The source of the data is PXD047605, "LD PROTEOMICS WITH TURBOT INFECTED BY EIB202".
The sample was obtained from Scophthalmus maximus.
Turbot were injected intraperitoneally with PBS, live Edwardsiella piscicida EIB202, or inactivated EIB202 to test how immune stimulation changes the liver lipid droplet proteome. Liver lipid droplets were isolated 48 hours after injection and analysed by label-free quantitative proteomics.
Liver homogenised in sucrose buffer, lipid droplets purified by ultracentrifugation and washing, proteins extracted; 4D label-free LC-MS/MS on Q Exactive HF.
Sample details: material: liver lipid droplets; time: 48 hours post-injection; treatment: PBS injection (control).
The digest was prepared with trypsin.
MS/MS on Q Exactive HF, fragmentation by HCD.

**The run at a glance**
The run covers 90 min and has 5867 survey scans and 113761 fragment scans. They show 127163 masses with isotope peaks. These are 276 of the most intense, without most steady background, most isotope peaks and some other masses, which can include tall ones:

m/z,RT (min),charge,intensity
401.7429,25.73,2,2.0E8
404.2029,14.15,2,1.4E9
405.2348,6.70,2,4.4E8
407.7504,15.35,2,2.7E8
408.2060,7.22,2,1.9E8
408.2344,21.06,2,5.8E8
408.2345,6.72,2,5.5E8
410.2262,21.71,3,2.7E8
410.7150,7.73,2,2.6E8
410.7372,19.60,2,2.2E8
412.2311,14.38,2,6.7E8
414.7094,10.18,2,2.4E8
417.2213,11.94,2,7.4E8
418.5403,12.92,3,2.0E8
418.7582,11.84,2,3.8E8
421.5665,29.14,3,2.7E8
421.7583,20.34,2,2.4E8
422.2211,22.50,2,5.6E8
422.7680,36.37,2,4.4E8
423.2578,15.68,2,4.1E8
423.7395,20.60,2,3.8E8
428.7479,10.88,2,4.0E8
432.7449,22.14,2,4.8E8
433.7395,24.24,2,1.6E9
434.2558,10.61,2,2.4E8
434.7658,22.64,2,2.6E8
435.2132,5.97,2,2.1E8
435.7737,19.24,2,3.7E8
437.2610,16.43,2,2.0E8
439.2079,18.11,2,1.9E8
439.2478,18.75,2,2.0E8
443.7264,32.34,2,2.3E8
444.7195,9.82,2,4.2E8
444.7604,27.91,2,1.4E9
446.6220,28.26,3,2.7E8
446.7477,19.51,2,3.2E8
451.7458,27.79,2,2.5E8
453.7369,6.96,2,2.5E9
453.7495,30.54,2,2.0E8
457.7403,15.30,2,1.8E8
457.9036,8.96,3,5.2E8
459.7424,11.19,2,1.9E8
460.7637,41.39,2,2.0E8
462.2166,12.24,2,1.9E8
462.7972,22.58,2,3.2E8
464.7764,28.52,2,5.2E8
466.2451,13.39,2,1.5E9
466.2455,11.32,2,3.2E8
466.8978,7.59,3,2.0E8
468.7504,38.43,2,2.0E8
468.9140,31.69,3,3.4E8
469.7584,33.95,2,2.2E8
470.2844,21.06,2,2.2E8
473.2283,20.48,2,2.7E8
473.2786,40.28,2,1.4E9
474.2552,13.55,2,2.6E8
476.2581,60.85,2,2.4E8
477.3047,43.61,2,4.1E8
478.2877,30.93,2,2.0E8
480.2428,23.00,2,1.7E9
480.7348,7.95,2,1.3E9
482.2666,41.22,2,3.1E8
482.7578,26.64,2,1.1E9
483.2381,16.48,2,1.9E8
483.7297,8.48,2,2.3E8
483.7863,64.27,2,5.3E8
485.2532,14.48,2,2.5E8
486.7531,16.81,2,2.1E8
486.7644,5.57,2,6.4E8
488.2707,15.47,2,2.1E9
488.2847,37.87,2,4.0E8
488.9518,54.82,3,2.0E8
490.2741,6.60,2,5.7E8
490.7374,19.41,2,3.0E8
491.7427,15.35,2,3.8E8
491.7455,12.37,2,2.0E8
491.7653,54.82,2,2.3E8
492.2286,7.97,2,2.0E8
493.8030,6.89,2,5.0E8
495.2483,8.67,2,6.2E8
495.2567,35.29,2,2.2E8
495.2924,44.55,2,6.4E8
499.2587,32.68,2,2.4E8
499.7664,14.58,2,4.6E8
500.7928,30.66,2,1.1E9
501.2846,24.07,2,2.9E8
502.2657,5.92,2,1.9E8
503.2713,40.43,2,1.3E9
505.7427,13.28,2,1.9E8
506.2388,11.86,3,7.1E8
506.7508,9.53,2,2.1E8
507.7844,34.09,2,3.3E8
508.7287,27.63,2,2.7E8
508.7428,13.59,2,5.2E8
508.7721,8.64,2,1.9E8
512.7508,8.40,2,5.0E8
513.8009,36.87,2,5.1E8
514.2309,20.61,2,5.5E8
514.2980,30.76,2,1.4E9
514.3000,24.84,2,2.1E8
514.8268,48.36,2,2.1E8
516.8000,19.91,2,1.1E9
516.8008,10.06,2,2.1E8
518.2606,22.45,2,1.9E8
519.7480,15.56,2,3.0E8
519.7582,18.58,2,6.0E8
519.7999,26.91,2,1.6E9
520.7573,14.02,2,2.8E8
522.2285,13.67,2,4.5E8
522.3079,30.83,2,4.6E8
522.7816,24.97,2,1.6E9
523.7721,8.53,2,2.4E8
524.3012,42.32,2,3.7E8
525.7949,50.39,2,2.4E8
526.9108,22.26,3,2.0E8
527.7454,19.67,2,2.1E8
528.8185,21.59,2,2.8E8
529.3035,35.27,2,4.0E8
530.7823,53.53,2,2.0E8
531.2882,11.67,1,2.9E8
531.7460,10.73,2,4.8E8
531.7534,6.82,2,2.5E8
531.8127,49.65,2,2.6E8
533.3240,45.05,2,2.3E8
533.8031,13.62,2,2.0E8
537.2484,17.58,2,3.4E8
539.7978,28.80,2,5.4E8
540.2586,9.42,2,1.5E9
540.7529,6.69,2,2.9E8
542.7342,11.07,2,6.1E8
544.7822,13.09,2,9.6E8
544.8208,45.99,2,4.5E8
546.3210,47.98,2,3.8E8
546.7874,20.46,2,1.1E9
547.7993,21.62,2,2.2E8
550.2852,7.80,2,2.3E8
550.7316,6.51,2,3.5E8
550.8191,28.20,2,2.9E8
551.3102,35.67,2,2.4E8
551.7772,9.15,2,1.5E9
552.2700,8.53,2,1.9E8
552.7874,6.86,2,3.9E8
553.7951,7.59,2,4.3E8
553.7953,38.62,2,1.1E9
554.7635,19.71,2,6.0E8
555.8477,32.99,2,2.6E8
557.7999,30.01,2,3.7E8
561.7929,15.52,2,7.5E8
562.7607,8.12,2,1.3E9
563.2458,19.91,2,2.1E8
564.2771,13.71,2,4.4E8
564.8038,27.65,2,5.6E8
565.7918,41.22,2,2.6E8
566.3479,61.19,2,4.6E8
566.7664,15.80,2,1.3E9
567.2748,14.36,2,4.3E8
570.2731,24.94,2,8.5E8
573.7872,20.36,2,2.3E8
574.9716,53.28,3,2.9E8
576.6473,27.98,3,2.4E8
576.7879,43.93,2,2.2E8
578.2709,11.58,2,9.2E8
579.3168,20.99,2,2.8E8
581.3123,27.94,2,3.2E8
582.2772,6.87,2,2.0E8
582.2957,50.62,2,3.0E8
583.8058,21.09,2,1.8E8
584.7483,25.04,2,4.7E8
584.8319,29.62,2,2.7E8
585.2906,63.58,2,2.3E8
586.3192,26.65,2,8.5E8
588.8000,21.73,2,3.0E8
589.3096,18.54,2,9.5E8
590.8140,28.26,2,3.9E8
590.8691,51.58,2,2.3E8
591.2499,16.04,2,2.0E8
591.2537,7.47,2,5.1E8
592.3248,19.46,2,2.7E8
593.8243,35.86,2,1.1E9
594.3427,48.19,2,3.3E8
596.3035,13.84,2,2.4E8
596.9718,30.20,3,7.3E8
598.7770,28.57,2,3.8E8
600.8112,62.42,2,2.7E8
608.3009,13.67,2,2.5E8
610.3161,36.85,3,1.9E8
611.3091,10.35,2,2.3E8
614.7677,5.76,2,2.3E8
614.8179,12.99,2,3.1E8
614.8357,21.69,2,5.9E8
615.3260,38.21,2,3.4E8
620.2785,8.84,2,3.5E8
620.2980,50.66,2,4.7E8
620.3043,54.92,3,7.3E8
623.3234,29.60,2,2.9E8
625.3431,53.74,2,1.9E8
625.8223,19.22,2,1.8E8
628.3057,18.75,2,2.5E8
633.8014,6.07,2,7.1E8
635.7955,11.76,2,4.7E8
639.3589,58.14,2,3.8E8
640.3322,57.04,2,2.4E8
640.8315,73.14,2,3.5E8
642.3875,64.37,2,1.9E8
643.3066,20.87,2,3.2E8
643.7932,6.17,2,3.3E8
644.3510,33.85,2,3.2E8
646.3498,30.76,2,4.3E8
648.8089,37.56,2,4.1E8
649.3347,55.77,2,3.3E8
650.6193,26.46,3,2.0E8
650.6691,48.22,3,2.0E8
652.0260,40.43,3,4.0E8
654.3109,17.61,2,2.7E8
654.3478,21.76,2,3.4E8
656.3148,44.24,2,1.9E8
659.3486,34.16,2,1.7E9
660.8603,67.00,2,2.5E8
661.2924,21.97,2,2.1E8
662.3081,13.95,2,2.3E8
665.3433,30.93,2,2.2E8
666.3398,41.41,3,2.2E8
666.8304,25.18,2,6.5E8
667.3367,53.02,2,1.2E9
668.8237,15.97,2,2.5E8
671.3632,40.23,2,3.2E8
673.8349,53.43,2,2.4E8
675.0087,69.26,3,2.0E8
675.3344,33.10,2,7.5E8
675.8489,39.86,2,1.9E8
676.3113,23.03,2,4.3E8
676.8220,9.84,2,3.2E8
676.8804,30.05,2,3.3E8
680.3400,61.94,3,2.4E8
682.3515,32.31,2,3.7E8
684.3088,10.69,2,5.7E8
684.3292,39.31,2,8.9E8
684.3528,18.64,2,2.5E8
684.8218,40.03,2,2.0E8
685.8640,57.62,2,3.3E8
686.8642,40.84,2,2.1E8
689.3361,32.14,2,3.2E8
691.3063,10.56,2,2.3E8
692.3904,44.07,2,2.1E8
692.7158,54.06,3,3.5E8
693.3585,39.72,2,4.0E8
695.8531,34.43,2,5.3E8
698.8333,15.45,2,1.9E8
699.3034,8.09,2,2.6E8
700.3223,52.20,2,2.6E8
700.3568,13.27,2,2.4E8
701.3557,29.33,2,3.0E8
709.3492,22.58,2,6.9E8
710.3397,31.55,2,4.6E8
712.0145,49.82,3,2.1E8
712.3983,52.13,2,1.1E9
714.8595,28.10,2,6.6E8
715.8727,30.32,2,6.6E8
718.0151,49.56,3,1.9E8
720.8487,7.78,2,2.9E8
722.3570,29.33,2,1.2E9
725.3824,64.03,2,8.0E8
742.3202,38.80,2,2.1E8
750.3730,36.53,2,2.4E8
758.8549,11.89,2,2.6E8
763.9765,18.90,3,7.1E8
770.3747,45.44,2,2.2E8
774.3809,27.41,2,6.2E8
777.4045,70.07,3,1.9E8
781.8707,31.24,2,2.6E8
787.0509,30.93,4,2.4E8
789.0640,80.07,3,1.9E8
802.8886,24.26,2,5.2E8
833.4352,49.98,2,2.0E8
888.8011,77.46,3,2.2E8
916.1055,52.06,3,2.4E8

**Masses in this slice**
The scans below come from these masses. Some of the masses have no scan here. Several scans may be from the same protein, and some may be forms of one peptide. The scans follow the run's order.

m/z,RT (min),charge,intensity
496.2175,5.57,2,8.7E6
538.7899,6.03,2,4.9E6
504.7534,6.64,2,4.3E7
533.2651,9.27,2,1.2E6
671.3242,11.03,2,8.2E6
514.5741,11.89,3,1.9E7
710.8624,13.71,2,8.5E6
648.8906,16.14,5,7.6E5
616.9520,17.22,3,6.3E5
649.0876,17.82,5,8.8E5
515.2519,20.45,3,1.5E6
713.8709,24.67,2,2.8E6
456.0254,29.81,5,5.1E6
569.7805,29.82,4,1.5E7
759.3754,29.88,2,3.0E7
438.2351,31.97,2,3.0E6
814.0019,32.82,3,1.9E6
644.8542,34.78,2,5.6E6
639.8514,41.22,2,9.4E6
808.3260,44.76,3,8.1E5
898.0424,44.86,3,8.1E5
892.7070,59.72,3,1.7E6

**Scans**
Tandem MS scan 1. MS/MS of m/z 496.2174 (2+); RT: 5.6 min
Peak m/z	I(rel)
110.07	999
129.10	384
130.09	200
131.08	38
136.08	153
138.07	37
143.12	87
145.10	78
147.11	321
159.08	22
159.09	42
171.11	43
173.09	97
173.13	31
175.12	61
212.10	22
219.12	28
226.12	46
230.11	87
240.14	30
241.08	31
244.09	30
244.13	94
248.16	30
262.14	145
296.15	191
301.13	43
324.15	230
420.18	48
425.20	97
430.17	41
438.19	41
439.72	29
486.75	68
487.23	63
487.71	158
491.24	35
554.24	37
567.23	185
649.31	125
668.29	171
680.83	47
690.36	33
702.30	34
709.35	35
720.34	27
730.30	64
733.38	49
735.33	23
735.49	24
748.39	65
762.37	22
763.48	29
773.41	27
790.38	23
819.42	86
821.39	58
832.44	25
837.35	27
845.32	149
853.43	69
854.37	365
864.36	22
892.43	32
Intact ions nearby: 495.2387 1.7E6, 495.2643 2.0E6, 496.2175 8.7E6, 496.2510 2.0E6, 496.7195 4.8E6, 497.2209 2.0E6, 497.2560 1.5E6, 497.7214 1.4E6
Assignment: HWNEYDK (99%)
Protein: EF-hand domain-containing protein (F2P81_014477, A0A6A4SG01)
Marked peaks: y1 at 147.11 | y2 at 262.14 | y3 at 425.20 | y4 at 554.24 | y5 at 668.29 | y6 at 854.37 | b2 at 324.15 | b3 at 438.19 | b4 at 567.23 | b5 at 730.30 | b6 at 845.32 | y1-H2O at 129.10 | y1-NH3 at 130.09 | y2-H2O at 244.13 | y6-NH3 at 837.35 | b3-H2O at 420.18 | a2 at 296.15 | a5 at 702.30 | prec-NH3²⁺ at 487.71 | internal NE at 244.09 | internal WN at 301.13 | internal WNE at 430.17 | H immonium at 110.07 | Y immonium at 136.08 | W immonium at 159.09

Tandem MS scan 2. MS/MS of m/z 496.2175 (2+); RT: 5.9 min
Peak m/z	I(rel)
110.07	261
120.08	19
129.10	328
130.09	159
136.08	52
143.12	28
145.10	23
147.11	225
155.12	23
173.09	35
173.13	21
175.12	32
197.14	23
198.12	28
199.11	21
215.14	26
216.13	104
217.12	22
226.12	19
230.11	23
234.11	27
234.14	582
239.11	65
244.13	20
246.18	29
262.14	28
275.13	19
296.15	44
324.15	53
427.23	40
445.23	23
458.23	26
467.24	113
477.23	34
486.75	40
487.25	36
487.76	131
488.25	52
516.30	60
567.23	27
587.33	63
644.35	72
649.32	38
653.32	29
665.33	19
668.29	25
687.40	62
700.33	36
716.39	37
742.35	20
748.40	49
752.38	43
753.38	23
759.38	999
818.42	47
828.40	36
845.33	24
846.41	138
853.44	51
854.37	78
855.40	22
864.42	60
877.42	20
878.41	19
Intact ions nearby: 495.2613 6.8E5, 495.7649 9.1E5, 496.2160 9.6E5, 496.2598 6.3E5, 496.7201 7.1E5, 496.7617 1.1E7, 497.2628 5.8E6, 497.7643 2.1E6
The same precursor as scan 1 and at about the same time. The peaks in common include scan 1's b2, b4, b6, y1, y2, y5 and y6.
Assignment: HWNEYDK (98%)
Protein: EF-hand domain-containing protein (F2P81_014477, A0A6A4SG01)
Marked peaks: y1 at 147.11 | y2 at 262.14 | y5 at 668.29 | y6 at 854.37 | b2 at 324.15 | b4 at 567.23 | b6 at 845.33 | y1-H2O at 129.10 | y1-NH3 at 130.09 | y2-H2O at 244.13 | a2 at 296.15 | H immonium at 110.07 | Y immonium at 136.08

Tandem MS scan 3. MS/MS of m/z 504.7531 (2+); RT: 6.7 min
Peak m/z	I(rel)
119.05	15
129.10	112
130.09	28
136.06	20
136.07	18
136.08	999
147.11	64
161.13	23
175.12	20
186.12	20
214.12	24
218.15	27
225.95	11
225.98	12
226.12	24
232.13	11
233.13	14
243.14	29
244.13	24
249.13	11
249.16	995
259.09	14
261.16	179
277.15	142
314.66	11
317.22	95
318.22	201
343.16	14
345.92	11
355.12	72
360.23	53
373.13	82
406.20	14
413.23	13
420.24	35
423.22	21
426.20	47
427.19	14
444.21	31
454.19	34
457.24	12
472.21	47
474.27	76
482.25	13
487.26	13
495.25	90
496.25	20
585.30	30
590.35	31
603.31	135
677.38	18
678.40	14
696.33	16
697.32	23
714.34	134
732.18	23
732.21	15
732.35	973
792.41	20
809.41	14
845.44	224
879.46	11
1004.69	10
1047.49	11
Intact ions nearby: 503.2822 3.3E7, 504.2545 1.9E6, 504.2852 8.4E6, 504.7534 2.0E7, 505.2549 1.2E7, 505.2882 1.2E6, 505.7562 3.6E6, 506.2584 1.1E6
Assignment: YIEENVNK (99%)
Protein: EF-hand domain-containing protein (F2P81_014477, A0A6A4SG01)
Marked peaks: y1 at 147.11 | y2 at 261.16 | y3 at 360.23 | y4 at 474.27 | y5 at 603.31 | y6 at 732.35 | y7 at 845.44 | y7²⁺ at 423.22 | b2 at 277.15 | b3 at 406.20 | y1-H2O at 129.10 | y1-NH3 at 130.09 | y2-NH3 at 244.13 | y4-NH3 at 457.24 | y5-H2O at 585.30 | y6-H2O at 714.34 | a2 at 249.16 | prec-NH3²⁺ at 496.25 | internal NV-CO at 186.12 | internal NV at 214.12 | internal EE at 259.09 | internal ENV at 343.16 | internal EEN-H2O at 355.12 | internal EEN at 373.13 | Y immonium at 136.08
Apparently also in the isolation window: QSDSGISSVK [z=2] - y4 at 420.24 | y6 at 590.35 | y7 at 677.38 | y8 at 792.41

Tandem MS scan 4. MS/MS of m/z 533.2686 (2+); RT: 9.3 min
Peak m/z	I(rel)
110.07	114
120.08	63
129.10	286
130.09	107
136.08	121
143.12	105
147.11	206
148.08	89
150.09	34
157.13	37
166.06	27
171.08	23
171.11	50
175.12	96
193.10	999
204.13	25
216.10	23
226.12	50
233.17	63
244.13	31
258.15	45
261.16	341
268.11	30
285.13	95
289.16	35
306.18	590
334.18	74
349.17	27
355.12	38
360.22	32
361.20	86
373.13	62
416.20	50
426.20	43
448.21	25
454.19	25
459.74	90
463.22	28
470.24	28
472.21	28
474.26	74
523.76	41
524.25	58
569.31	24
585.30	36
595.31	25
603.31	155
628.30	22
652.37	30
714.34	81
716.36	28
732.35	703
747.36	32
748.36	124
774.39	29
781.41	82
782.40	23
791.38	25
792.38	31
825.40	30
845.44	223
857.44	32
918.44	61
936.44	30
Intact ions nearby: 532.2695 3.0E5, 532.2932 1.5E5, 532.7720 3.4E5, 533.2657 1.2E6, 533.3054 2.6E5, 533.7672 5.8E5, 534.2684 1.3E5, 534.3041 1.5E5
Compared with scan 3, the neutral mass is about 57.03 Da heavier. The peaks in common include that scan's y1, y2, y3, y4, y5, y6 and y7. Shifted by that mass: that scan's b2 to 334.18, b3 to 463.22.
Assignment: [Carbamidomethyl]-YIEENVNK (85%)
Protein: EF-hand domain-containing protein (F2P81_014477, A0A6A4SG01)
Marked peaks: y1 at 147.11 | y2 at 261.16 | y3 at 360.22 | y4 at 474.26 | y5 at 603.31 | y6 at 732.35 | y7 at 845.44 | b2 at 334.18 | b3 at 463.22 | y1-H2O at 129.10 | y1-NH3 at 130.09 | y2-NH3 at 244.13 | y5-H2O at 585.30 | y6-H2O at 714.34 | a1 at 193.10 | a2 at 306.18 | prec-H2O²⁺ at 524.25 | internal EEN-H2O at 355.12 | internal EEN at 373.13 | Y immonium at 136.08

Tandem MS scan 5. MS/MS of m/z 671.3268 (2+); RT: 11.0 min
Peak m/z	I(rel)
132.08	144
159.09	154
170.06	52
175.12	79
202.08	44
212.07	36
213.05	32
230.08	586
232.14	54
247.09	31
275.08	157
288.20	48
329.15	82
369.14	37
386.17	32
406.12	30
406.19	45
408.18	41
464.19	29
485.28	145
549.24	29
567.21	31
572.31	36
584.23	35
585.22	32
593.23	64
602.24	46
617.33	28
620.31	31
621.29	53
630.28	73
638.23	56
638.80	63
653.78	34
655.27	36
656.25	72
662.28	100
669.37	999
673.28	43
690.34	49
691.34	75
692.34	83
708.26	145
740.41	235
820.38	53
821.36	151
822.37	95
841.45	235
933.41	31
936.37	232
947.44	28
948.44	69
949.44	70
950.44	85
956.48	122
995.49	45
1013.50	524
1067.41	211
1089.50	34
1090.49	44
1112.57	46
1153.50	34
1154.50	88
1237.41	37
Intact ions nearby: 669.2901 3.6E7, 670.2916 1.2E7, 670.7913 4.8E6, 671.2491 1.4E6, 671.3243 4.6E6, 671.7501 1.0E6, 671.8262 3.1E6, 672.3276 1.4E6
Assignment: DNVGDTAPSPGVGR (99%)
Protein: Starch-binding domain-containing protein 1 (SMAX5B_015138, A0A2U9CJH7)
Marked peaks: y1 at 175.12 | y2 at 232.14 | y5 at 485.28 | y6 at 572.31 | y7 at 669.37 | y8 at 740.41 | y9 at 841.45 | y10 at 956.48 | y11 at 1013.50 | y12 at 1112.57 | b2 at 230.08 | b3 at 329.15 | b4 at 386.17 | b6 at 602.24 | b7 at 673.28 | y11-H2O at 995.49 | b2-H2O at 212.07 | b2-NH3 at 213.05 | b4-NH3 at 369.14 | b6-H2O at 584.23 | b6-NH3 at 585.22 | b7-H2O at 655.27 | b7-NH3 at 656.25 | a2 at 202.08
Apparently also in the isolation window: NC[Carbamidomethyl]MDIDEC[Carbamidomethyl]ER [z=2] - b2 at 275.08 | b3 at 406.12 | y3 at 464.19 | y4 at 593.23 | y5 at 708.26 | y7 at 936.37 | y8 at 1067.41

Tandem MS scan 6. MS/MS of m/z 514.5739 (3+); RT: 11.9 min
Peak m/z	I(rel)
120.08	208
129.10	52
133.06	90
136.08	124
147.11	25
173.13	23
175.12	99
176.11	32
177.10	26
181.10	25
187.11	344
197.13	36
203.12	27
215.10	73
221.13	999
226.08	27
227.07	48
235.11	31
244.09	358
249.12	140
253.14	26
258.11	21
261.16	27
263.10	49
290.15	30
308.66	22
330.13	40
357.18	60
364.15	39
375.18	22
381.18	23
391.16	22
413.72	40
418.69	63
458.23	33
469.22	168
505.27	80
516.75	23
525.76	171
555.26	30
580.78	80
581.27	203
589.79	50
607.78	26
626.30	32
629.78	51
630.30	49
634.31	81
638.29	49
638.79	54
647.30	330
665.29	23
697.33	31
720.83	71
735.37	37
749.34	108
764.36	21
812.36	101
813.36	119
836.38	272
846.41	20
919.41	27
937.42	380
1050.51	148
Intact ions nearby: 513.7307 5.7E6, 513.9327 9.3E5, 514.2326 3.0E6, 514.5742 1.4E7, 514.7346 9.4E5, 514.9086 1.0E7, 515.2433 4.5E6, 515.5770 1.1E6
Assignment: TFDQLTSDESKDR (99%)
Protein: EF-hand domain-containing protein (F2P81_014477, A0A6A4SG01)
Marked peaks: y1 at 175.12 | y2 at 290.15 | y4 at 505.27 | y4²⁺ at 253.14 | y5 at 634.31 | y6 at 749.34 | y6²⁺ at 375.18 | y7 at 836.38 | y7²⁺ at 418.69 | y8 at 937.42 | y8²⁺ at 469.22 | y9 at 1050.51 | y9²⁺ at 525.76 | y10²⁺ at 589.79 | y11²⁺ at 647.30 | y12²⁺ at 720.83 | b2 at 249.12 | b3 at 364.15 | y5-H2O²⁺ at 308.66 | y8-H2O at 919.41 | y9-H2O²⁺ at 516.75 | y10-H2O²⁺ at 580.78 | y10-NH3²⁺ at 581.27 | y11-H2O²⁺ at 638.29 | y11-NH3²⁺ at 638.79 | a2 at 221.13 | internal FD-CO at 235.11 | internal DQ at 244.09 | internal FD at 263.10 | internal DQL at 357.18 | internal FDQ at 391.16 | internal DQLT at 458.23 | F immonium at 120.08

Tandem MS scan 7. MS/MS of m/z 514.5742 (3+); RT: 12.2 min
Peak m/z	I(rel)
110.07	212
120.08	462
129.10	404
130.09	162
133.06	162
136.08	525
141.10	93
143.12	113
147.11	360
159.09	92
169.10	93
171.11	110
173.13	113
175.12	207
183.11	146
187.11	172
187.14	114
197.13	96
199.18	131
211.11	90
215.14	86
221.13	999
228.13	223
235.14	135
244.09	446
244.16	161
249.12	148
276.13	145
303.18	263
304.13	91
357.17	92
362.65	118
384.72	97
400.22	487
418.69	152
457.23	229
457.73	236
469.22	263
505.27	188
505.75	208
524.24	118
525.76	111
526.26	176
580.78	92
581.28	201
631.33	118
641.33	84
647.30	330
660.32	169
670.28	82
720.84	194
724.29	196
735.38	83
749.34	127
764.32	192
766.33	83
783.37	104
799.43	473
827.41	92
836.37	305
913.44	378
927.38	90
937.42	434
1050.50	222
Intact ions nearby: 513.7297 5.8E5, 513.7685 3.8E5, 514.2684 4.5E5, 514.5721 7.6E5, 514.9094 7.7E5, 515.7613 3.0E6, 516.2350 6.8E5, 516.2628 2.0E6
Same precursor as scan 6 and at about the same time. The peaks in common include that scan's y7, y7²⁺, y8, y8²⁺, y9, y9²⁺, y11²⁺ and y12²⁺.
Assignment: TFDQLTSDESKDR (99%)
Protein: EF-hand domain-containing protein (F2P81_014477, A0A6A4SG01)
Marked peaks: y1 at 175.12 | y4 at 505.27 | y6 at 749.34 | y7 at 836.37 | y7²⁺ at 418.69 | y8 at 937.42 | y8²⁺ at 469.22 | y9 at 1050.50 | y9²⁺ at 525.76 | y11²⁺ at 647.30 | y12²⁺ at 720.84 | b2 at 249.12 | y10-H2O²⁺ at 580.78 | y10-NH3²⁺ at 581.28 | a2 at 221.13 | internal DQL at 357.17 | F immonium at 120.08

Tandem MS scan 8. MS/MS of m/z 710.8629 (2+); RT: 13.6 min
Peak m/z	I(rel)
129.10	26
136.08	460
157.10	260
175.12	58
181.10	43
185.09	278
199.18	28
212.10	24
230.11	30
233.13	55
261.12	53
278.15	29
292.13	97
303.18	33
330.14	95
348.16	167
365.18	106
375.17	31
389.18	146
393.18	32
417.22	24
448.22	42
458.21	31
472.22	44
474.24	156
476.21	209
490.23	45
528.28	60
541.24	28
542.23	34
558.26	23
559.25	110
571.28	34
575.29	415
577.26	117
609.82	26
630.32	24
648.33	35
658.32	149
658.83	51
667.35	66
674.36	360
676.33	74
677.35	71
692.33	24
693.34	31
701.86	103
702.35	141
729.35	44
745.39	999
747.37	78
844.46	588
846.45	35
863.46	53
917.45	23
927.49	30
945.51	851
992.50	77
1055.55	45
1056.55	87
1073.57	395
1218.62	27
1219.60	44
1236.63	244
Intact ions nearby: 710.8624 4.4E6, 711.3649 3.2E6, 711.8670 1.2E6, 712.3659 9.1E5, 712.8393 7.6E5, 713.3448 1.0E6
Assignment: SPYQTVAVTGNQR (99%)
Protein: Starch-binding domain-containing protein 1 (SMAX5B_015138, A0A2U9CJH7)
Marked peaks: y1 at 175.12 | y2 at 303.18 | y3 at 417.22 | y4 at 474.24 | y5 at 575.29 | y6 at 674.36 | y7 at 745.39 | y8 at 844.46 | y9 at 945.51 | y10 at 1073.57 | y11 at 1236.63 | y12²⁺ at 667.35 | b2 at 185.09 | b3 at 348.16 | b4 at 476.21 | b5 at 577.26 | b6 at 676.33 | b7 at 747.37 | y5-NH3 at 558.26 | y9-H2O at 927.49 | y10-H2O at 1055.55 | y10-NH3 at 1056.55 | y10-H2O²⁺ at 528.28 | y11-H2O at 1218.62 | y11-NH3 at 1219.60 | y11-H2O²⁺ at 609.82 | y12-NH3²⁺ at 658.83 | b3-H2O at 330.14 | b4-H2O at 458.21 | b5-H2O at 559.25 | b6-H2O at 658.32 | b7-H2O at 729.35 | a2 at 157.10 | a4 at 448.22 | a6 at 648.33 | prec-H2O²⁺ at 701.86 | prec-NH3²⁺ at 702.35 | internal QT-H2O at 212.10 | internal QT at 230.11 | internal PY-CO at 233.13 | internal PY at 261.12 | internal YQ at 292.13 | internal YQT-H2O at 375.17 | internal PYQ at 389.18 | internal YQT at 393.18 | internal PYQT at 490.23 | Y immonium at 136.08

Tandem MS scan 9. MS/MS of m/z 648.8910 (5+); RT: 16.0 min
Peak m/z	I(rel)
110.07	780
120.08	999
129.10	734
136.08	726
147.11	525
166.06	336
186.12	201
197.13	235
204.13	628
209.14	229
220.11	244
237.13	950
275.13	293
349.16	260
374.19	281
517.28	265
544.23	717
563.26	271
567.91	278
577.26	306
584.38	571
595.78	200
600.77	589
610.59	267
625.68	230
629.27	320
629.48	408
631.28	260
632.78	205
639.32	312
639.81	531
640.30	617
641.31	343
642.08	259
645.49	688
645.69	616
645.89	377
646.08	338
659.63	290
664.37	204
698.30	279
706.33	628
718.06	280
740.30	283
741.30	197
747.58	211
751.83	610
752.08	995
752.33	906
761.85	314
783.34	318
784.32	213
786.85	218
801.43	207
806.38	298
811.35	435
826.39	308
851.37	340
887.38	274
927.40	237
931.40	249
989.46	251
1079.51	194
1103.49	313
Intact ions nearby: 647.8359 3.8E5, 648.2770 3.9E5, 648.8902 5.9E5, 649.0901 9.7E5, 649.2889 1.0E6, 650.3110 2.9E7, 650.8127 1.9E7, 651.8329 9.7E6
Assignment: VHHHADLSDHDHNDAQGFQYDHEAFLGK (90%)
Protein: EF-hand domain-containing protein (F2P81_014477, A0A6A4SG01)
Marked peaks: y1 at 147.11 | y2 at 204.13 | y6 at 664.37 | y7 at 801.43 | y9 at 1079.51 | y12²⁺ at 706.33 | y17³⁺ at 659.63 | b2 at 237.13 | b3 at 374.19 | b6²⁺ at 349.16 | b11²⁺ at 632.78 | b14³⁺ at 544.23 | b15²⁺ at 851.37 | b15³⁺ at 567.91 | b16³⁺ at 610.59 | y1-H2O at 129.10 | y2-H2O at 186.12 | y10-NH3²⁺ at 595.78 | y13-NH3²⁺ at 761.85 | a2 at 209.14 | prec-NH3⁵⁺ at 645.49 | H immonium at 110.07 | F immonium at 120.08 | Y immonium at 136.08 | prec-NH3⁵⁺ isotope at 645.69 | prec-NH3⁵⁺ 2nd isotope at 645.89

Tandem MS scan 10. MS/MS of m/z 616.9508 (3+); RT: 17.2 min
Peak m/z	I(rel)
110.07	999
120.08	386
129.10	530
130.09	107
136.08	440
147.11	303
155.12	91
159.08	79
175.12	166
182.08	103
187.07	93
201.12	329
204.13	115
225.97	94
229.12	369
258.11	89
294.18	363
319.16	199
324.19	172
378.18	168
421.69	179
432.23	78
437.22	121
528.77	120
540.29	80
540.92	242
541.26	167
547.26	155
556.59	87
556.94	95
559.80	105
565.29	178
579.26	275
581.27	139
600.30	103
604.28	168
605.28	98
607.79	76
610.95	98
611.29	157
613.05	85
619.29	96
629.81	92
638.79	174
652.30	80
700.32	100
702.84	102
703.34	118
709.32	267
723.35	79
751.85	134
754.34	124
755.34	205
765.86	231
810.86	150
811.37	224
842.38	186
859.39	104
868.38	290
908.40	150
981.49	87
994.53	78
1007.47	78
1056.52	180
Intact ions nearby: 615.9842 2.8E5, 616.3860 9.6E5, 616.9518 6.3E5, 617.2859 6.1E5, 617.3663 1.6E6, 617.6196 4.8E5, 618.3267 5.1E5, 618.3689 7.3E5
Assignment: IDTDKDGYVSHGELHY (99%)
Protein: EF-hand domain-containing protein (F2P81_014477, A0A6A4SG01)
Marked peaks: y1 at 182.08 | y6 at 755.34 | y6²⁺ at 378.18 | y7 at 842.38 | y7²⁺ at 421.69 | y10²⁺ at 581.27 | y11²⁺ at 638.79 | y12²⁺ at 702.84 | y14²⁺ at 810.86 | y14³⁺ at 540.92 | y15²⁺ at 868.38 | y15³⁺ at 579.26 | b2 at 229.12 | b8 at 908.40 | b9 at 1007.47 | b13²⁺ at 709.32 | b14²⁺ at 765.86 | y15-H2O²⁺ at 859.39 | a2 at 201.12 | prec-H2O³⁺ at 610.95 | internal GE-CO at 159.08 | internal GE at 187.07 | internal HGEL at 437.22 | H immonium at 110.07 | Y immonium at 136.08 | y12²⁺ isotope at 703.34

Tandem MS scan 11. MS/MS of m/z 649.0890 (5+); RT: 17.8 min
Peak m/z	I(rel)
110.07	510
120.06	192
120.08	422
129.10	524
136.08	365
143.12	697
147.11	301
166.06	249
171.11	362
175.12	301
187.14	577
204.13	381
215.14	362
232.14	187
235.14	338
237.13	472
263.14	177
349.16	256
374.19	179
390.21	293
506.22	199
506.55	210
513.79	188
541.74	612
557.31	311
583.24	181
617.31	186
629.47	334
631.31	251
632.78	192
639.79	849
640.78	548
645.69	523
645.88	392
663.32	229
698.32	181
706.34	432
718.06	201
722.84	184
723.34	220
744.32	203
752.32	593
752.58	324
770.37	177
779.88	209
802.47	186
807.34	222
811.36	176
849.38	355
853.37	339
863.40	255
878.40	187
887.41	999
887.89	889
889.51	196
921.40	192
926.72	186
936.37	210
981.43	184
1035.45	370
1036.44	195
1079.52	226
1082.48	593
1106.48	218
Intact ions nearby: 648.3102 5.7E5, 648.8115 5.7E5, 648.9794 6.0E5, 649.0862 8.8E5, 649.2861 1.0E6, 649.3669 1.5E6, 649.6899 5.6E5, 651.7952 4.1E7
Against scan 9, this peptide measures about 0.99 Da heavier. Recurring here: that scan's b2, b3, b6²⁺, b11²⁺, y1, y2, y9 and y12²⁺.
Assignment: VHHHADLSDHDHN[Deamidated]DAQGFQYDHEAFLGK (65%); alternatively VHHHADLSDHDHNDAQGFQYDHEAFLGK with an M+1 precursor (20%)
Protein: EF-hand domain-containing protein (F2P81_014477, A0A6A4SG01)
Marked peaks under the best match: y1 at 147.11 | y2 at 204.13 | y9 at 1079.52 | y12²⁺ at 706.34 | y13²⁺ at 770.37 | y15²⁺ at 863.40 | y21³⁺ at 811.36 | b2 at 237.13 | b3 at 374.19 | b6²⁺ at 349.16 | b11²⁺ at 632.78 | b13³⁺ at 506.22 | b24³⁺ at 926.72 | y1-H2O at 129.10 | y19-H2O²⁺ at 1106.48 | b14-H2O²⁺ at 807.34 | prec-NH3⁵⁺ at 645.69 | H immonium at 110.07 | F immonium at 120.08 | Y immonium at 136.08 | b13³⁺ isotope at 506.55 | prec-NH3⁵⁺ isotope at 645.88

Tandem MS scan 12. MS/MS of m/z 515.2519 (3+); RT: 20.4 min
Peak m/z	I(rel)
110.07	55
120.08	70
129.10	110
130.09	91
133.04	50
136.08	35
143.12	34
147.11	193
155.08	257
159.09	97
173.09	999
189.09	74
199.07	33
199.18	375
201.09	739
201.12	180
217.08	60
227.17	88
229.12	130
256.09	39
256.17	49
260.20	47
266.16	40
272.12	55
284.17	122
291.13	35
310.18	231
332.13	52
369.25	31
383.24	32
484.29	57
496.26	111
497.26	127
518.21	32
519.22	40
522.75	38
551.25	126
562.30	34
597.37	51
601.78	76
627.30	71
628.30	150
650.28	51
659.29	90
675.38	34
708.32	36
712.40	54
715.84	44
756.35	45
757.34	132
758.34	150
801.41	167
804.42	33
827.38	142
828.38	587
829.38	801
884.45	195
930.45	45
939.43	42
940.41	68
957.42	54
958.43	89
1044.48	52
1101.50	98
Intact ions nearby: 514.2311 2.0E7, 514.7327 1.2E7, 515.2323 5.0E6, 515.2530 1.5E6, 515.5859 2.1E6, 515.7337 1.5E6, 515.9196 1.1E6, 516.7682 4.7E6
Assignment: LLDTGC[Carbamidomethyl]GDDLTVHK (99%)
Protein: Starch-binding domain-containing protein 1 (SMAX5B_015138, A0A2U9CJH7)
Marked peaks: y1 at 147.11 | y2 at 284.17 | y3 at 383.24 | y4 at 484.29 | y5 at 597.37 | y6 at 712.40 | y8 at 884.45 | y9 at 1044.48 | y9²⁺ at 522.75 | y10 at 1101.50 | y10²⁺ at 551.25 | y11²⁺ at 601.78 | y12²⁺ at 659.29 | y13²⁺ at 715.84 | b2 at 227.17 | y1-H2O at 129.10 | y1-NH3 at 130.09 | y2-H2O at 266.16 | y12-H2O²⁺ at 650.28 | a2 at 199.18 | H immonium at 110.07 | C(cam) immonium at 133.04
Apparently also in the isolation window: AEAEMWYK [z=2] - b2 at 201.09 | b3 at 272.12 | y2 at 310.18 | y3 at 496.26 | y4 at 627.30 | y6 at 827.38

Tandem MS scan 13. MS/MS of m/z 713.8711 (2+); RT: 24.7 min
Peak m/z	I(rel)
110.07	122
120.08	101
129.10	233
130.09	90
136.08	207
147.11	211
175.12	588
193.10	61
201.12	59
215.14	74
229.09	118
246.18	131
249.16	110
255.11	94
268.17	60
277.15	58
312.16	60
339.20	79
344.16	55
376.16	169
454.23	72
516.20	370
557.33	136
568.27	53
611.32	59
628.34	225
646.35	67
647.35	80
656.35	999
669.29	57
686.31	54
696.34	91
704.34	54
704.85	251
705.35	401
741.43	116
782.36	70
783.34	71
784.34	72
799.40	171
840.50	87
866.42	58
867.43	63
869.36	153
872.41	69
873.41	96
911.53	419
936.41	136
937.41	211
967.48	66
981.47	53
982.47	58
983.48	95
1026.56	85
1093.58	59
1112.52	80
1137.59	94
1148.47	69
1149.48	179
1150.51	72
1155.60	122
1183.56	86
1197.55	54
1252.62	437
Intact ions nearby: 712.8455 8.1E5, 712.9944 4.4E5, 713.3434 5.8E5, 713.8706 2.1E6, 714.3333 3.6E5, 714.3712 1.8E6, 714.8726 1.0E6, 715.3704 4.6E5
Assignment: DREDAVLPAVADR (99%)
Protein: Starch-binding domain-containing protein 1 (SMAX5B_015138, A0A2U9CJH7)
Marked peaks: y1 at 175.12 | y6 at 628.34 | y7 at 741.43 | y8 at 840.50 | y9 at 911.53 | y10 at 1026.56 | y11 at 1155.60 | y12²⁺ at 656.35 | b4 at 516.20 | b6 at 686.31 | b7 at 799.40 | b9 at 967.48 | b11 at 1137.59 | b12 at 1252.62 | y3-NH3 at 344.16 | y6-NH3 at 611.32 | y12-H2O²⁺ at 647.35 | b2-NH3 at 255.11 | b6-NH3 at 669.29 | prec-NH3²⁺ at 705.35 | internal PAV at 268.17 | internal PAVA at 339.20 | internal PAVAD at 454.23

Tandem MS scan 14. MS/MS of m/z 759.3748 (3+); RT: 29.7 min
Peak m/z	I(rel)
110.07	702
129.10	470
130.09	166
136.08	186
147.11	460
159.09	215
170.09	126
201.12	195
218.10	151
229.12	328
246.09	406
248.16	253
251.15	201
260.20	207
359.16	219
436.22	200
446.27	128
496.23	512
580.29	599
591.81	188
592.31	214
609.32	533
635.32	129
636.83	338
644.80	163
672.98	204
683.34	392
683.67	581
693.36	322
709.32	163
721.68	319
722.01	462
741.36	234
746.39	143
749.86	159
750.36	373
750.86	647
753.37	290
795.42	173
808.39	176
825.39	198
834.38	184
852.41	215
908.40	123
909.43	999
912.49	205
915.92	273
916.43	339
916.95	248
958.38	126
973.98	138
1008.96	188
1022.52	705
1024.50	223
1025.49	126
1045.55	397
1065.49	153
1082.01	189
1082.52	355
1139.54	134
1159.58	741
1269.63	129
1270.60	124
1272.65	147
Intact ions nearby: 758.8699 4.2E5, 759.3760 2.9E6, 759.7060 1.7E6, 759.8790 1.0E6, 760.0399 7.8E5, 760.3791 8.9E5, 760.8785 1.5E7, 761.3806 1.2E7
Relative to scan 10, this peptide measures about 427.27 Da heavier. Recurring here: that scan's b2, b8 and b13²⁺. Moved by the same mass, divided by the ion's charge: that scan's y6²⁺ to 591.81 (y9²⁺ here), y7 to 1269.63 (y10 here), y7²⁺ to 635.32 (y10²⁺ here), y11²⁺ to 852.41 (y14²⁺ here), y14²⁺ to 1024.50 (y17²⁺ here).
Assignment: IDTDKDGYVSHGELHYWIK (99%)
Protein: EF-hand domain-containing protein (F2P81_014477, A0A6A4SG01)
Marked peaks: y1 at 147.11 | y2 at 260.20 | y3 at 446.27 | y5 at 746.39 | y8 at 1045.55 | y9²⁺ at 591.81 | y10 at 1269.63 | y10²⁺ at 635.32 | y14²⁺ at 852.41 | y16²⁺ at 973.98 | y17²⁺ at 1024.50 | y17³⁺ at 683.34 | y18²⁺ at 1082.01 | y18³⁺ at 721.68 | b2 at 229.12 | b8 at 908.40 | b12²⁺ at 644.80 | b13²⁺ at 709.32 | b15²⁺ at 834.38 | b16²⁺ at 915.92 | b17²⁺ at 1008.96 | b18²⁺ at 1065.49 | y1-H2O at 129.10 | y1-NH3 at 130.09 | y4-NH3 at 592.31 | b15-H2O²⁺ at 825.39 | a2 at 201.12 | prec-H2O³⁺ at 753.37 | H immonium at 110.07 | Y immonium at 136.08 | W immonium at 159.09 | y17³⁺ isotope at 683.67 | y18³⁺ isotope at 722.01 | y18²⁺ isotope at 1082.52
Apparently also in the isolation window: NMLHITDTGVGMTK [z=2] - b2 at 246.09 | y2 at 248.16 | y4 at 436.22 | b4 at 496.23 | b5 at 609.32 | y7 at 693.36 | y8 at 808.39 | y9 at 909.43 | y10 at 1022.52 | y11 at 1159.58 | b12 at 1270.60

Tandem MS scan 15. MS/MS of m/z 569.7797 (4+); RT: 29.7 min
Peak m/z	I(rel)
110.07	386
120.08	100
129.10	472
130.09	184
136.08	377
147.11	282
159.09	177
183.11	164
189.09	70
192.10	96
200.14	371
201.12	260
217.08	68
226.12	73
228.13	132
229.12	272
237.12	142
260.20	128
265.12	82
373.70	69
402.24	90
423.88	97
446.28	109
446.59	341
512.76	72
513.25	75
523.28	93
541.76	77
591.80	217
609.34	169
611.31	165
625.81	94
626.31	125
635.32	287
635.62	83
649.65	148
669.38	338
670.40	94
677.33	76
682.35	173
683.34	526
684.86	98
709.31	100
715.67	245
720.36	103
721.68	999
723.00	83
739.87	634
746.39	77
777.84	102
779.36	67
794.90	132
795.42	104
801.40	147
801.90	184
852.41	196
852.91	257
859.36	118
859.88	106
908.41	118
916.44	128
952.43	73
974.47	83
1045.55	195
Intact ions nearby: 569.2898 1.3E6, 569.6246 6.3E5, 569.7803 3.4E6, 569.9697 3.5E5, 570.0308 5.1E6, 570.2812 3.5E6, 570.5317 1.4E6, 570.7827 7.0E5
The same neutral mass as scan 14, in a different charge state and at about the same time. The peaks in common include that scan's y3, y5, y8, y9²⁺, y10²⁺, y14²⁺, y17³⁺ and y18³⁺.
Assignment: IDTDKDGYVSHGELHYWIK (99%)
Protein: EF-hand domain-containing protein (F2P81_014477, A0A6A4SG01)
Marked peaks: y1 at 147.11 | y2 at 260.20 | y3 at 446.28 | y4 at 609.34 | y5 at 746.39 | y5²⁺ at 373.70 | y8 at 1045.55 | y8²⁺ at 523.28 | y9²⁺ at 591.80 | y10²⁺ at 635.32 | y10³⁺ at 423.88 | y11²⁺ at 684.86 | y13²⁺ at 794.90 | y14²⁺ at 852.41 | y15³⁺ at 611.31 | y16³⁺ at 649.65 | y17³⁺ at 683.34 | y17⁴⁺ at 512.76 | y18³⁺ at 721.68 | b2 at 229.12 | b8 at 908.41 | b13²⁺ at 709.31 | y1-H2O at 129.10 | y1-NH3 at 130.09 | y10-H2O²⁺ at 626.31 | a2 at 201.12 | internal DT-CO at 189.09 | internal DT at 217.08 | H immonium at 110.07 | Y immonium at 136.08 | W immonium at 159.09 | y14²⁺ isotope at 852.91

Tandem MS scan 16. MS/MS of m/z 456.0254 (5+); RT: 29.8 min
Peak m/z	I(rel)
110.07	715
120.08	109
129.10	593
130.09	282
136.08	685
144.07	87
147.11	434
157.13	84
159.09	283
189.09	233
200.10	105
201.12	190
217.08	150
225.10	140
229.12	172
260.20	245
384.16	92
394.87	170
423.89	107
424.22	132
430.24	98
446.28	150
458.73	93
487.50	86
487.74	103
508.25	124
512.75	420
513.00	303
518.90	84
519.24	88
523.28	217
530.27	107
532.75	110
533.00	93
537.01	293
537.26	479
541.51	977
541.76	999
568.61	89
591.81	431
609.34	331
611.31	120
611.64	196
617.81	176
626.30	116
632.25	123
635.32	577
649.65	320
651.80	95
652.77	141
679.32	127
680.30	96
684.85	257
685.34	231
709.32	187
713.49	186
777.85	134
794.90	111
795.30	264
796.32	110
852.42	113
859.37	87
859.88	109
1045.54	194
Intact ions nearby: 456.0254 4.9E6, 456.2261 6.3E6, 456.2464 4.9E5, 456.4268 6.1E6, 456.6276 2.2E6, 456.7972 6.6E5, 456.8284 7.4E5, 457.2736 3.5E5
The same neutral mass as scan 15, at another charge and at about the same time. Recurring here: that scan's y9²⁺, y10²⁺, y10³⁺, y11²⁺, y13²⁺, y14²⁺, y15³⁺ and y16³⁺.
Assignment: IDTDKDGYVSHGELHYWIK (99%)
Protein: EF-hand domain-containing protein (F2P81_014477, A0A6A4SG01)
Marked peaks: y1 at 147.11 | y2 at 260.20 | y3 at 446.28 | y4 at 609.34 | y6²⁺ at 430.24 | y8 at 1045.54 | y8²⁺ at 523.28 | y9²⁺ at 591.81 | y9³⁺ at 394.87 | y10²⁺ at 635.32 | y10³⁺ at 423.89 | y11²⁺ at 684.85 | y13²⁺ at 794.90 | y13³⁺ at 530.27 | y14²⁺ at 852.42 | y14³⁺ at 568.61 | y15³⁺ at 611.31 | y16³⁺ at 649.65 | b2 at 229.12 | b13²⁺ at 709.32 | y1-H2O at 129.10 | y1-NH3 at 130.09 | a2 at 201.12 | internal DT-CO at 189.09 | internal DT at 217.08 | internal SH at 225.10 | H immonium at 110.07 | Y immonium at 136.08 | W immonium at 159.09 | y10³⁺ isotope at 424.22

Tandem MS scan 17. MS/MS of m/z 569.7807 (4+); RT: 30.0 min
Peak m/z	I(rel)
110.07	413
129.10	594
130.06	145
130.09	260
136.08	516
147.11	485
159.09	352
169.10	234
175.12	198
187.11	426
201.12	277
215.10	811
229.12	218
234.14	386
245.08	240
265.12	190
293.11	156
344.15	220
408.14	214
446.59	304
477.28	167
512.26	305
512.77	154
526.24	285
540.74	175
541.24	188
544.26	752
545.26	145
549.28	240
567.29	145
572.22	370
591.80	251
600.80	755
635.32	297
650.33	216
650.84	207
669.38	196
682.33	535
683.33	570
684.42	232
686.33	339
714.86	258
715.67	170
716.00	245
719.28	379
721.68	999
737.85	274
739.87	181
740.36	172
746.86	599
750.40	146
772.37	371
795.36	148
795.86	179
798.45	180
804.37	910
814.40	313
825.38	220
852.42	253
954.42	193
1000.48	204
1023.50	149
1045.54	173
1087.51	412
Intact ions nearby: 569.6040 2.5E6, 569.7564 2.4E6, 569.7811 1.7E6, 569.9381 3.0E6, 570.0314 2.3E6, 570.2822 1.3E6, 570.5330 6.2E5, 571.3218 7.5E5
The same neutral mass as scan 16, at another charge and at about the same time. The peaks in common include scan 16's b2, y1, y8, y9²⁺, y10²⁺ and y14²⁺.
Assignment: IDTDKDGYVSHGELHYWIK (90%)
Protein: EF-hand domain-containing protein (F2P81_014477, A0A6A4SG01)
Marked peaks: y1 at 147.11 | y8 at 1045.54 | y9²⁺ at 591.80 | y10²⁺ at 635.32 | y14²⁺ at 852.42 | y17³⁺ at 683.33 | y18³⁺ at 721.68 | b2 at 229.12 | y1-H2O at 129.10 | y1-NH3 at 130.09 | b15-H2O²⁺ at 825.38 | a2 at 201.12 | H immonium at 110.07 | Y immonium at 136.08 | W immonium at 159.09

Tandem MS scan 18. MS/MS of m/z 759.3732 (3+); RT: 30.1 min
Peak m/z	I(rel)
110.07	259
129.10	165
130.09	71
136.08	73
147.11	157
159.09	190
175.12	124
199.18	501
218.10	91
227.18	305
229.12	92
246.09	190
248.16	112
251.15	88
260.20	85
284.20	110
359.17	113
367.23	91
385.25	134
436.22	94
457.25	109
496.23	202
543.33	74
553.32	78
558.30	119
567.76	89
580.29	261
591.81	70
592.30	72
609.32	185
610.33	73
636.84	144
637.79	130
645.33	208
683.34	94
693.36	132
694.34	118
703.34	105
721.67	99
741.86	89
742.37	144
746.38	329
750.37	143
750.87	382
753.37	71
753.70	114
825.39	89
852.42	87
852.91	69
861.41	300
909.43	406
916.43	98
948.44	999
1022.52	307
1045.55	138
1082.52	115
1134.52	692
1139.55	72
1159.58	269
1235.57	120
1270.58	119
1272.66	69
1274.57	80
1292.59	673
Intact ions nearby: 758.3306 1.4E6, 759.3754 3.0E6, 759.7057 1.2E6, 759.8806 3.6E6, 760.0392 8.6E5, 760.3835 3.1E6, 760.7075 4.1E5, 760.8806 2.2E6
The same neutral mass as scan 17, in a different charge state and at about the same time. The peaks in common include scan 17's b2, y1, y8, y9²⁺, y14²⁺ and y18³⁺.
Assignment: IDTDKDGYVSHGELHYWIK (90%)
Protein: EF-hand domain-containing protein (F2P81_014477, A0A6A4SG01)
Marked peaks: y1 at 147.11 | y2 at 260.20 | y8 at 1045.55 | y9²⁺ at 591.81 | y14²⁺ at 852.42 | y18³⁺ at 721.67 | b2 at 229.12 | y1-H2O at 129.10 | y1-NH3 at 130.09 | prec-H2O³⁺ at 753.37 | prec-NH3³⁺ at 753.70 | H immonium at 110.07 | Y immonium at 136.08 | W immonium at 159.09 | y9²⁺ isotope at 592.30
Apparently also in the isolation window: NMLHITDTGVGMTK [z=2] - b2 at 246.09 | y2 at 248.16 | y4 at 436.22 | b4 at 496.23 | b5 at 609.32 | y7 at 693.36 | b7 at 825.39 | y9 at 909.43 | y10 at 1022.52 | b11 at 1139.55 | y11 at 1159.58 | y12 at 1272.66

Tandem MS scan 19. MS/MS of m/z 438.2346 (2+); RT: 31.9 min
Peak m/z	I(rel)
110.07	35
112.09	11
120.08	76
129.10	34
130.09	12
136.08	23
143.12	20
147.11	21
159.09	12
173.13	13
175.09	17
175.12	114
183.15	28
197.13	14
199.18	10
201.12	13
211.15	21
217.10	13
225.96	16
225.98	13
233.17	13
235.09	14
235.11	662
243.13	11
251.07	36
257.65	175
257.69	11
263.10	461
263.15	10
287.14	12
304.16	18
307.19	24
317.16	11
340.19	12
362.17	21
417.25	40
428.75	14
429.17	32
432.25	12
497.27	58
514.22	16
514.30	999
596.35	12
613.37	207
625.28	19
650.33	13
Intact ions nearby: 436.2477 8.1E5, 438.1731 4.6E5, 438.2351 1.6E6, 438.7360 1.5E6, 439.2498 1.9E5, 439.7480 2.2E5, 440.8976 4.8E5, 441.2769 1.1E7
Assignment: DFVPLER (99%)
Protein: Starch-binding domain-containing protein 1 (SMAX5B_015138, A0A2U9CJH7)
Marked peaks: y1 at 175.12 | y2 at 304.16 | y3 at 417.25 | y4 at 514.30 | y4²⁺ at 257.65 | y5 at 613.37 | y5²⁺ at 307.19 | b2 at 263.10 | b3 at 362.17 | y2-NH3 at 287.14 | y4-NH3 at 497.27 | y5-NH3 at 596.35 | a2 at 235.11 | internal PL-CO at 183.15 | internal VP at 197.13 | internal PL at 211.15 | internal LE at 243.13 | internal PLE at 340.19 | R-NH3 immonium at 112.09 | F immonium at 120.08

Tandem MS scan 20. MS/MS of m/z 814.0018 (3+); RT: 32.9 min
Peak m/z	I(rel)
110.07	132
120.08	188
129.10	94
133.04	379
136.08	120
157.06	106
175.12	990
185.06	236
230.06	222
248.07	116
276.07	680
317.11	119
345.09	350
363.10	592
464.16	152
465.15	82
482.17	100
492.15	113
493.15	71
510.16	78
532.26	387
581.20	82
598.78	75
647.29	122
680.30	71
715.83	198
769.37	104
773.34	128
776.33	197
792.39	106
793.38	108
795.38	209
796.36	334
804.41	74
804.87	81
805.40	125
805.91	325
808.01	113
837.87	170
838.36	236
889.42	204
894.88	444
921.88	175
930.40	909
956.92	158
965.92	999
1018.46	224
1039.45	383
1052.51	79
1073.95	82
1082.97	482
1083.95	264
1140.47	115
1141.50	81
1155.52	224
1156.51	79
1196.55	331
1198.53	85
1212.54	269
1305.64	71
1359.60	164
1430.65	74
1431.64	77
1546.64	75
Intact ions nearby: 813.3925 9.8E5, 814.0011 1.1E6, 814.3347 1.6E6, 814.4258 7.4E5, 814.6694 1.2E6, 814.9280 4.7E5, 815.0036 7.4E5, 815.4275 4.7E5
Assignment: C[Carbamidomethyl]DSFAANEDAFGHEIEDGYHR (99%)
Protein: Starch-binding domain-containing protein 1 (SMAX5B_015138, A0A2U9CJH7)
Marked peaks: y1 at 175.12 | y4 at 532.26 | y5 at 647.29 | y6 at 776.33 | y7 at 889.42 | y8 at 1018.46 | y9 at 1155.52 | y10 at 1212.54 | y11 at 1359.60 | y11²⁺ at 680.30 | y12 at 1430.65 | y12²⁺ at 715.83 | y13²⁺ at 773.34 | y14²⁺ at 837.87 | y15²⁺ at 894.88 | y16²⁺ at 930.40 | y17²⁺ at 965.92 | y18²⁺ at 1039.45 | y19²⁺ at 1082.97 | y20²⁺ at 1140.47 | b2 at 276.07 | b3 at 363.10 | b4 at 510.16 | b5 at 581.20 | y16-NH3²⁺ at 921.88 | y17-H2O²⁺ at 956.92 | y19-H2O²⁺ at 1073.95 | b3-H2O at 345.09 | b4-H2O at 492.15 | a1 at 133.04 | a2 at 248.07 | a4 at 482.17 | prec-H2O³⁺ at 808.01 | H immonium at 110.07 | F immonium at 120.08 | Y immonium at 136.08 | y14²⁺ isotope at 838.36 | y12 isotope at 1431.64

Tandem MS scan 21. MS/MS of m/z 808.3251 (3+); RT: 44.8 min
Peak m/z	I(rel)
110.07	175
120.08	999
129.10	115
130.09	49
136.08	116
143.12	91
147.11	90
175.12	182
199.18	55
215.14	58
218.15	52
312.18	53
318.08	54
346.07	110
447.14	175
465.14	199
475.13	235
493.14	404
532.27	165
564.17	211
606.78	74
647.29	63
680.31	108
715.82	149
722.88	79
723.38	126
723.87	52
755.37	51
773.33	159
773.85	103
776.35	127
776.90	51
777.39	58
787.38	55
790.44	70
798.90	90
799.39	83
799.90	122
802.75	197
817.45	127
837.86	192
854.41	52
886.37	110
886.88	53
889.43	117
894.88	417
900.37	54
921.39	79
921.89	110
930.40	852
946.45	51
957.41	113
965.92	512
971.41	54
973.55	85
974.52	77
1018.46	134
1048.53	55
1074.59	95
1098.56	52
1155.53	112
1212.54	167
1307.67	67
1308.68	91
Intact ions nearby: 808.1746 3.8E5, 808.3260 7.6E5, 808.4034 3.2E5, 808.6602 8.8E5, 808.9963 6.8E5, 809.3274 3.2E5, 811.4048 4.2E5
Against scan 20, the neutral mass is about 17.03 Da lighter. The peaks in common include that scan's y10, y11²⁺, y12²⁺, y13²⁺, y14²⁺, y15²⁺, y16²⁺ and y17²⁺. Moved by the same mass: scan 20's b3 to 346.07, b4 to 493.14, b5 to 564.17.
Assignment: C[Pyro-carbamidomethyl]DSFAANEDAFGHEIEDGYHR (70%)
Protein: Starch-binding domain-containing protein 1 (SMAX5B_015138, A0A2U9CJH7), if the peptide is right
Marked peaks: y1 at 175.12 | y2 at 312.18 | y4 at 532.27 | y5 at 647.29 | y6 at 776.35 | y7 at 889.43 | y8 at 1018.46 | y9 at 1155.53 | y10 at 1212.54 | y10²⁺ at 606.78 | y11²⁺ at 680.31 | y12²⁺ at 715.82 | y13²⁺ at 773.33 | y14²⁺ at 837.86 | y15²⁺ at 894.88 | y16²⁺ at 930.40 | y17²⁺ at 965.92 | b3 at 346.07 | b4 at 493.14 | b5 at 564.17 | y15-NH3²⁺ at 886.37 | y16-H2O²⁺ at 921.39 | y16-NH3²⁺ at 921.89 | y17-NH3²⁺ at 957.41 | b4-H2O at 475.13 | a3 at 318.08 | a4 at 465.14 | H immonium at 110.07 | F immonium at 120.08 | Y immonium at 136.08

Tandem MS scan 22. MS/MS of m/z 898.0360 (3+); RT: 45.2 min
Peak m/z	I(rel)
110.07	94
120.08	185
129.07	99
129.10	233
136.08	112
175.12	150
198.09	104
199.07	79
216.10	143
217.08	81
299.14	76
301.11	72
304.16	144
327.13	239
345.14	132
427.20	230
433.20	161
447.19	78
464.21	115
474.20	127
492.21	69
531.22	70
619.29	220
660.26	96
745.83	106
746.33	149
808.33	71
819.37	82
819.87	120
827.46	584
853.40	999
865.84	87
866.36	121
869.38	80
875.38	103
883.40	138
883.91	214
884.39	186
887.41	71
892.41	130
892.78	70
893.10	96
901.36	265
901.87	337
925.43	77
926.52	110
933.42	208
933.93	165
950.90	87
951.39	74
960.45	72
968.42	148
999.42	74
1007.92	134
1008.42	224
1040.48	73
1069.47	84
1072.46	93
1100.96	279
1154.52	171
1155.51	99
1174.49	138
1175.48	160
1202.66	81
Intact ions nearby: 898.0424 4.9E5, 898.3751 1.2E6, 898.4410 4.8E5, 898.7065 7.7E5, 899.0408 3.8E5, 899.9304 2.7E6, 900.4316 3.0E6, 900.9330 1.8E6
Assignment: AGSEFGENVADAM[Oxidation]QDWDPHWEER (99%)
Protein: Starch-binding domain-containing protein 1 (SMAX5B_015138, A0A2U9CJH7)
Marked peaks: y1 at 175.12 | y2 at 304.16 | y3 at 433.20 | y4 at 619.29 | y6 at 853.40 | y6²⁺ at 427.20 | y7 at 968.42 | y8 at 1154.52 | y12²⁺ at 808.33 | y13²⁺ at 865.84 | y14²⁺ at 901.36 | y15²⁺ at 950.90 | y16²⁺ at 1007.92 | y17²⁺ at 1072.46 | y18²⁺ at 1100.96 | y19²⁺ at 1174.49 | b2 at 129.07 | b3 at 216.10 | b4 at 345.14 | b5 at 492.21 | y7-NH3 at 951.39 | y16-NH3²⁺ at 999.42 | b3-H2O at 198.09 | b4-H2O at 327.13 | b5-H2O at 474.20 | b6-H2O at 531.22 | b7-H2O at 660.26 | a5 at 464.21 | internal SE-H2O at 199.07 | internal SE at 217.08 | internal GEN at 301.11 | H immonium at 110.07 | F immonium at 120.08 | y16²⁺ isotope at 1008.42

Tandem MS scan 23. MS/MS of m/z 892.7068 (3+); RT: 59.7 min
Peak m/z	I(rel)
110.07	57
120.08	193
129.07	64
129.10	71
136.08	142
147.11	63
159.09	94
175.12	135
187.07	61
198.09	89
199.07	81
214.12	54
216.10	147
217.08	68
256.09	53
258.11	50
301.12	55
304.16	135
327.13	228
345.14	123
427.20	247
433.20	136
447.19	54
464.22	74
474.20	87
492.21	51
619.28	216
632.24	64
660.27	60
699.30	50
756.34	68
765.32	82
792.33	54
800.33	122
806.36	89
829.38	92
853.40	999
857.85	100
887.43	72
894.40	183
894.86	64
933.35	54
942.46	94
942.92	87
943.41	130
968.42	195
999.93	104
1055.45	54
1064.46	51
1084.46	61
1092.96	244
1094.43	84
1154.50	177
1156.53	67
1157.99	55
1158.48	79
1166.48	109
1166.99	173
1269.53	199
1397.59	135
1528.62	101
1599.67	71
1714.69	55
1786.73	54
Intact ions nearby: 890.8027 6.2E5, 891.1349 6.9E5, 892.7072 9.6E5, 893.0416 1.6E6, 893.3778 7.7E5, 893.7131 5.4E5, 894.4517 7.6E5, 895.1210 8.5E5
Compared with scan 22, this peptide measures about 15.99 Da lighter. Shared peaks include that scan's y1, y2, y3, y4, y6, y6²⁺, y7 and y8. Moved by the same mass, divided by the ion's charge: that scan's y12²⁺ to 800.33, y13²⁺ to 857.85, y15²⁺ to 942.92, y16²⁺ to 999.93, y17²⁺ to 1064.46.
Assignment: AGSEFGENVADAMQDWDPHWEER (99%)
Protein: Starch-binding domain-containing protein 1 (SMAX5B_015138, A0A2U9CJH7)
Marked peaks: y1 at 175.12 | y2 at 304.16 | y3 at 433.20 | y4 at 619.28 | y5 at 756.34 | y6 at 853.40 | y6²⁺ at 427.20 | y7 at 968.42 | y8 at 1154.50 | y9 at 1269.53 | y10 at 1397.59 | y10²⁺ at 699.30 | y11 at 1528.62 | y12 at 1599.67 | y12²⁺ at 800.33 | y13 at 1714.69 | y13²⁺ at 857.85 | y15²⁺ at 942.92 | y16²⁺ at 999.93 | y17²⁺ at 1064.46 | y18²⁺ at 1092.96 | y19²⁺ at 1166.48 | b2 at 129.07 | b3 at 216.10 | b4 at 345.14 | b5 at 492.21 | b8 at 792.33 | y17-H2O²⁺ at 1055.45 | y18-NH3²⁺ at 1084.46 | y19-NH3²⁺ at 1157.99 | b3-H2O at 198.09 | b4-H2O at 327.13 | b5-H2O at 474.20 | b7-H2O at 660.27 | a5 at 464.22 | internal GE at 187.07 | internal SE-H2O at 199.07 | internal NV at 214.12 | internal SE at 217.08 | internal ADA at 258.11 | internal GEN at 301.12 | H immonium at 110.07 | F immonium at 120.08 | W immonium at 159.09 | y19²⁺ isotope at 1166.99

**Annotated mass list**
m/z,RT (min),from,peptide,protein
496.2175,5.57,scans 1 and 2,HWNEYDK,EF-hand domain-containing protein (A0A6A4SG01)
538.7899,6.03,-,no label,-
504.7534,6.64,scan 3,YIEENVNK,EF-hand domain-containing protein (A0A6A4SG01)
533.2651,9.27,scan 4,[Carbamidomethyl]-YIEENVNK,EF-hand domain-containing protein (A0A6A4SG01)
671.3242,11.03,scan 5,DNVGDTAPSPGVGR,Starch-binding domain-containing protein 1 (A0A2U9CJH7)
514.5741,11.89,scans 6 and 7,TFDQLTSDESKDR,EF-hand domain-containing protein (A0A6A4SG01)
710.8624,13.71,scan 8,SPYQTVAVTGNQR,Starch-binding domain-containing protein 1 (A0A2U9CJH7)
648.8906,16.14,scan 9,VHHHADLSDHDHNDAQGFQYDHEAFLGK,EF-hand domain-containing protein (A0A6A4SG01)
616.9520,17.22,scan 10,IDTDKDGYVSHGELHY,EF-hand domain-containing protein (A0A6A4SG01)
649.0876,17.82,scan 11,VHHHADLSDHDHN[Deamidated]DAQGFQYDHEAFLGK (uncertain),EF-hand domain-containing protein (A0A6A4SG01)
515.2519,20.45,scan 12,LLDTGC[Carbamidomethyl]GDDLTVHK,Starch-binding domain-containing protein 1 (A0A2U9CJH7)
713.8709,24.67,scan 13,DREDAVLPAVADR,Starch-binding domain-containing protein 1 (A0A2U9CJH7)
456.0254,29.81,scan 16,IDTDKDGYVSHGELHYWIK,EF-hand domain-containing protein (A0A6A4SG01)
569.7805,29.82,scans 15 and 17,IDTDKDGYVSHGELHYWIK,EF-hand domain-containing protein (A0A6A4SG01)
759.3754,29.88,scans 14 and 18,IDTDKDGYVSHGELHYWIK,EF-hand domain-containing protein (A0A6A4SG01)
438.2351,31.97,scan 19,DFVPLER,Starch-binding domain-containing protein 1 (A0A2U9CJH7)
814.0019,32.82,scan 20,C[Carbamidomethyl]DSFAANEDAFGHEIEDGYHR,Starch-binding domain-containing protein 1 (A0A2U9CJH7)
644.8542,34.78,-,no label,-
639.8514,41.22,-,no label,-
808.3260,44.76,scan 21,C[Pyro-carbamidomethyl]DSFAANEDAFGHEIEDGYHR (uncertain),"Starch-binding domain-containing protein 1 (A0A2U9CJH7), if the peptide is right"
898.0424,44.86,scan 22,AGSEFGENVADAM[Oxidation]QDWDPHWEER,Starch-binding domain-containing protein 1 (A0A2U9CJH7)
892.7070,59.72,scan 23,AGSEFGENVADAMQDWDPHWEER,Starch-binding domain-containing protein 1 (A0A2U9CJH7)

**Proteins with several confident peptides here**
- Scans 1, 2, 3, 4, 6, 7, 9, 10, 11, 14, 15, 16, 17 and 18: 6 peptides of EF-hand domain-containing protein (F2P81_014477, A0A6A4SG01). These scans cover residues 162-189, 194-206, 214-232 and 238-252 of its 452 residues.
- Scans 5, 8, 12, 13, 19, 20, 22 and 23: 7 peptides of Starch-binding domain-containing protein 1 (SMAX5B_015138, A0A2U9CJH7). These scans cover residues 435-447, 722-735, 751-773, 820-840, 1005-1017, 1024-1030 and 1070-1083 of its 1088 residues. Scan 21 may belong here too.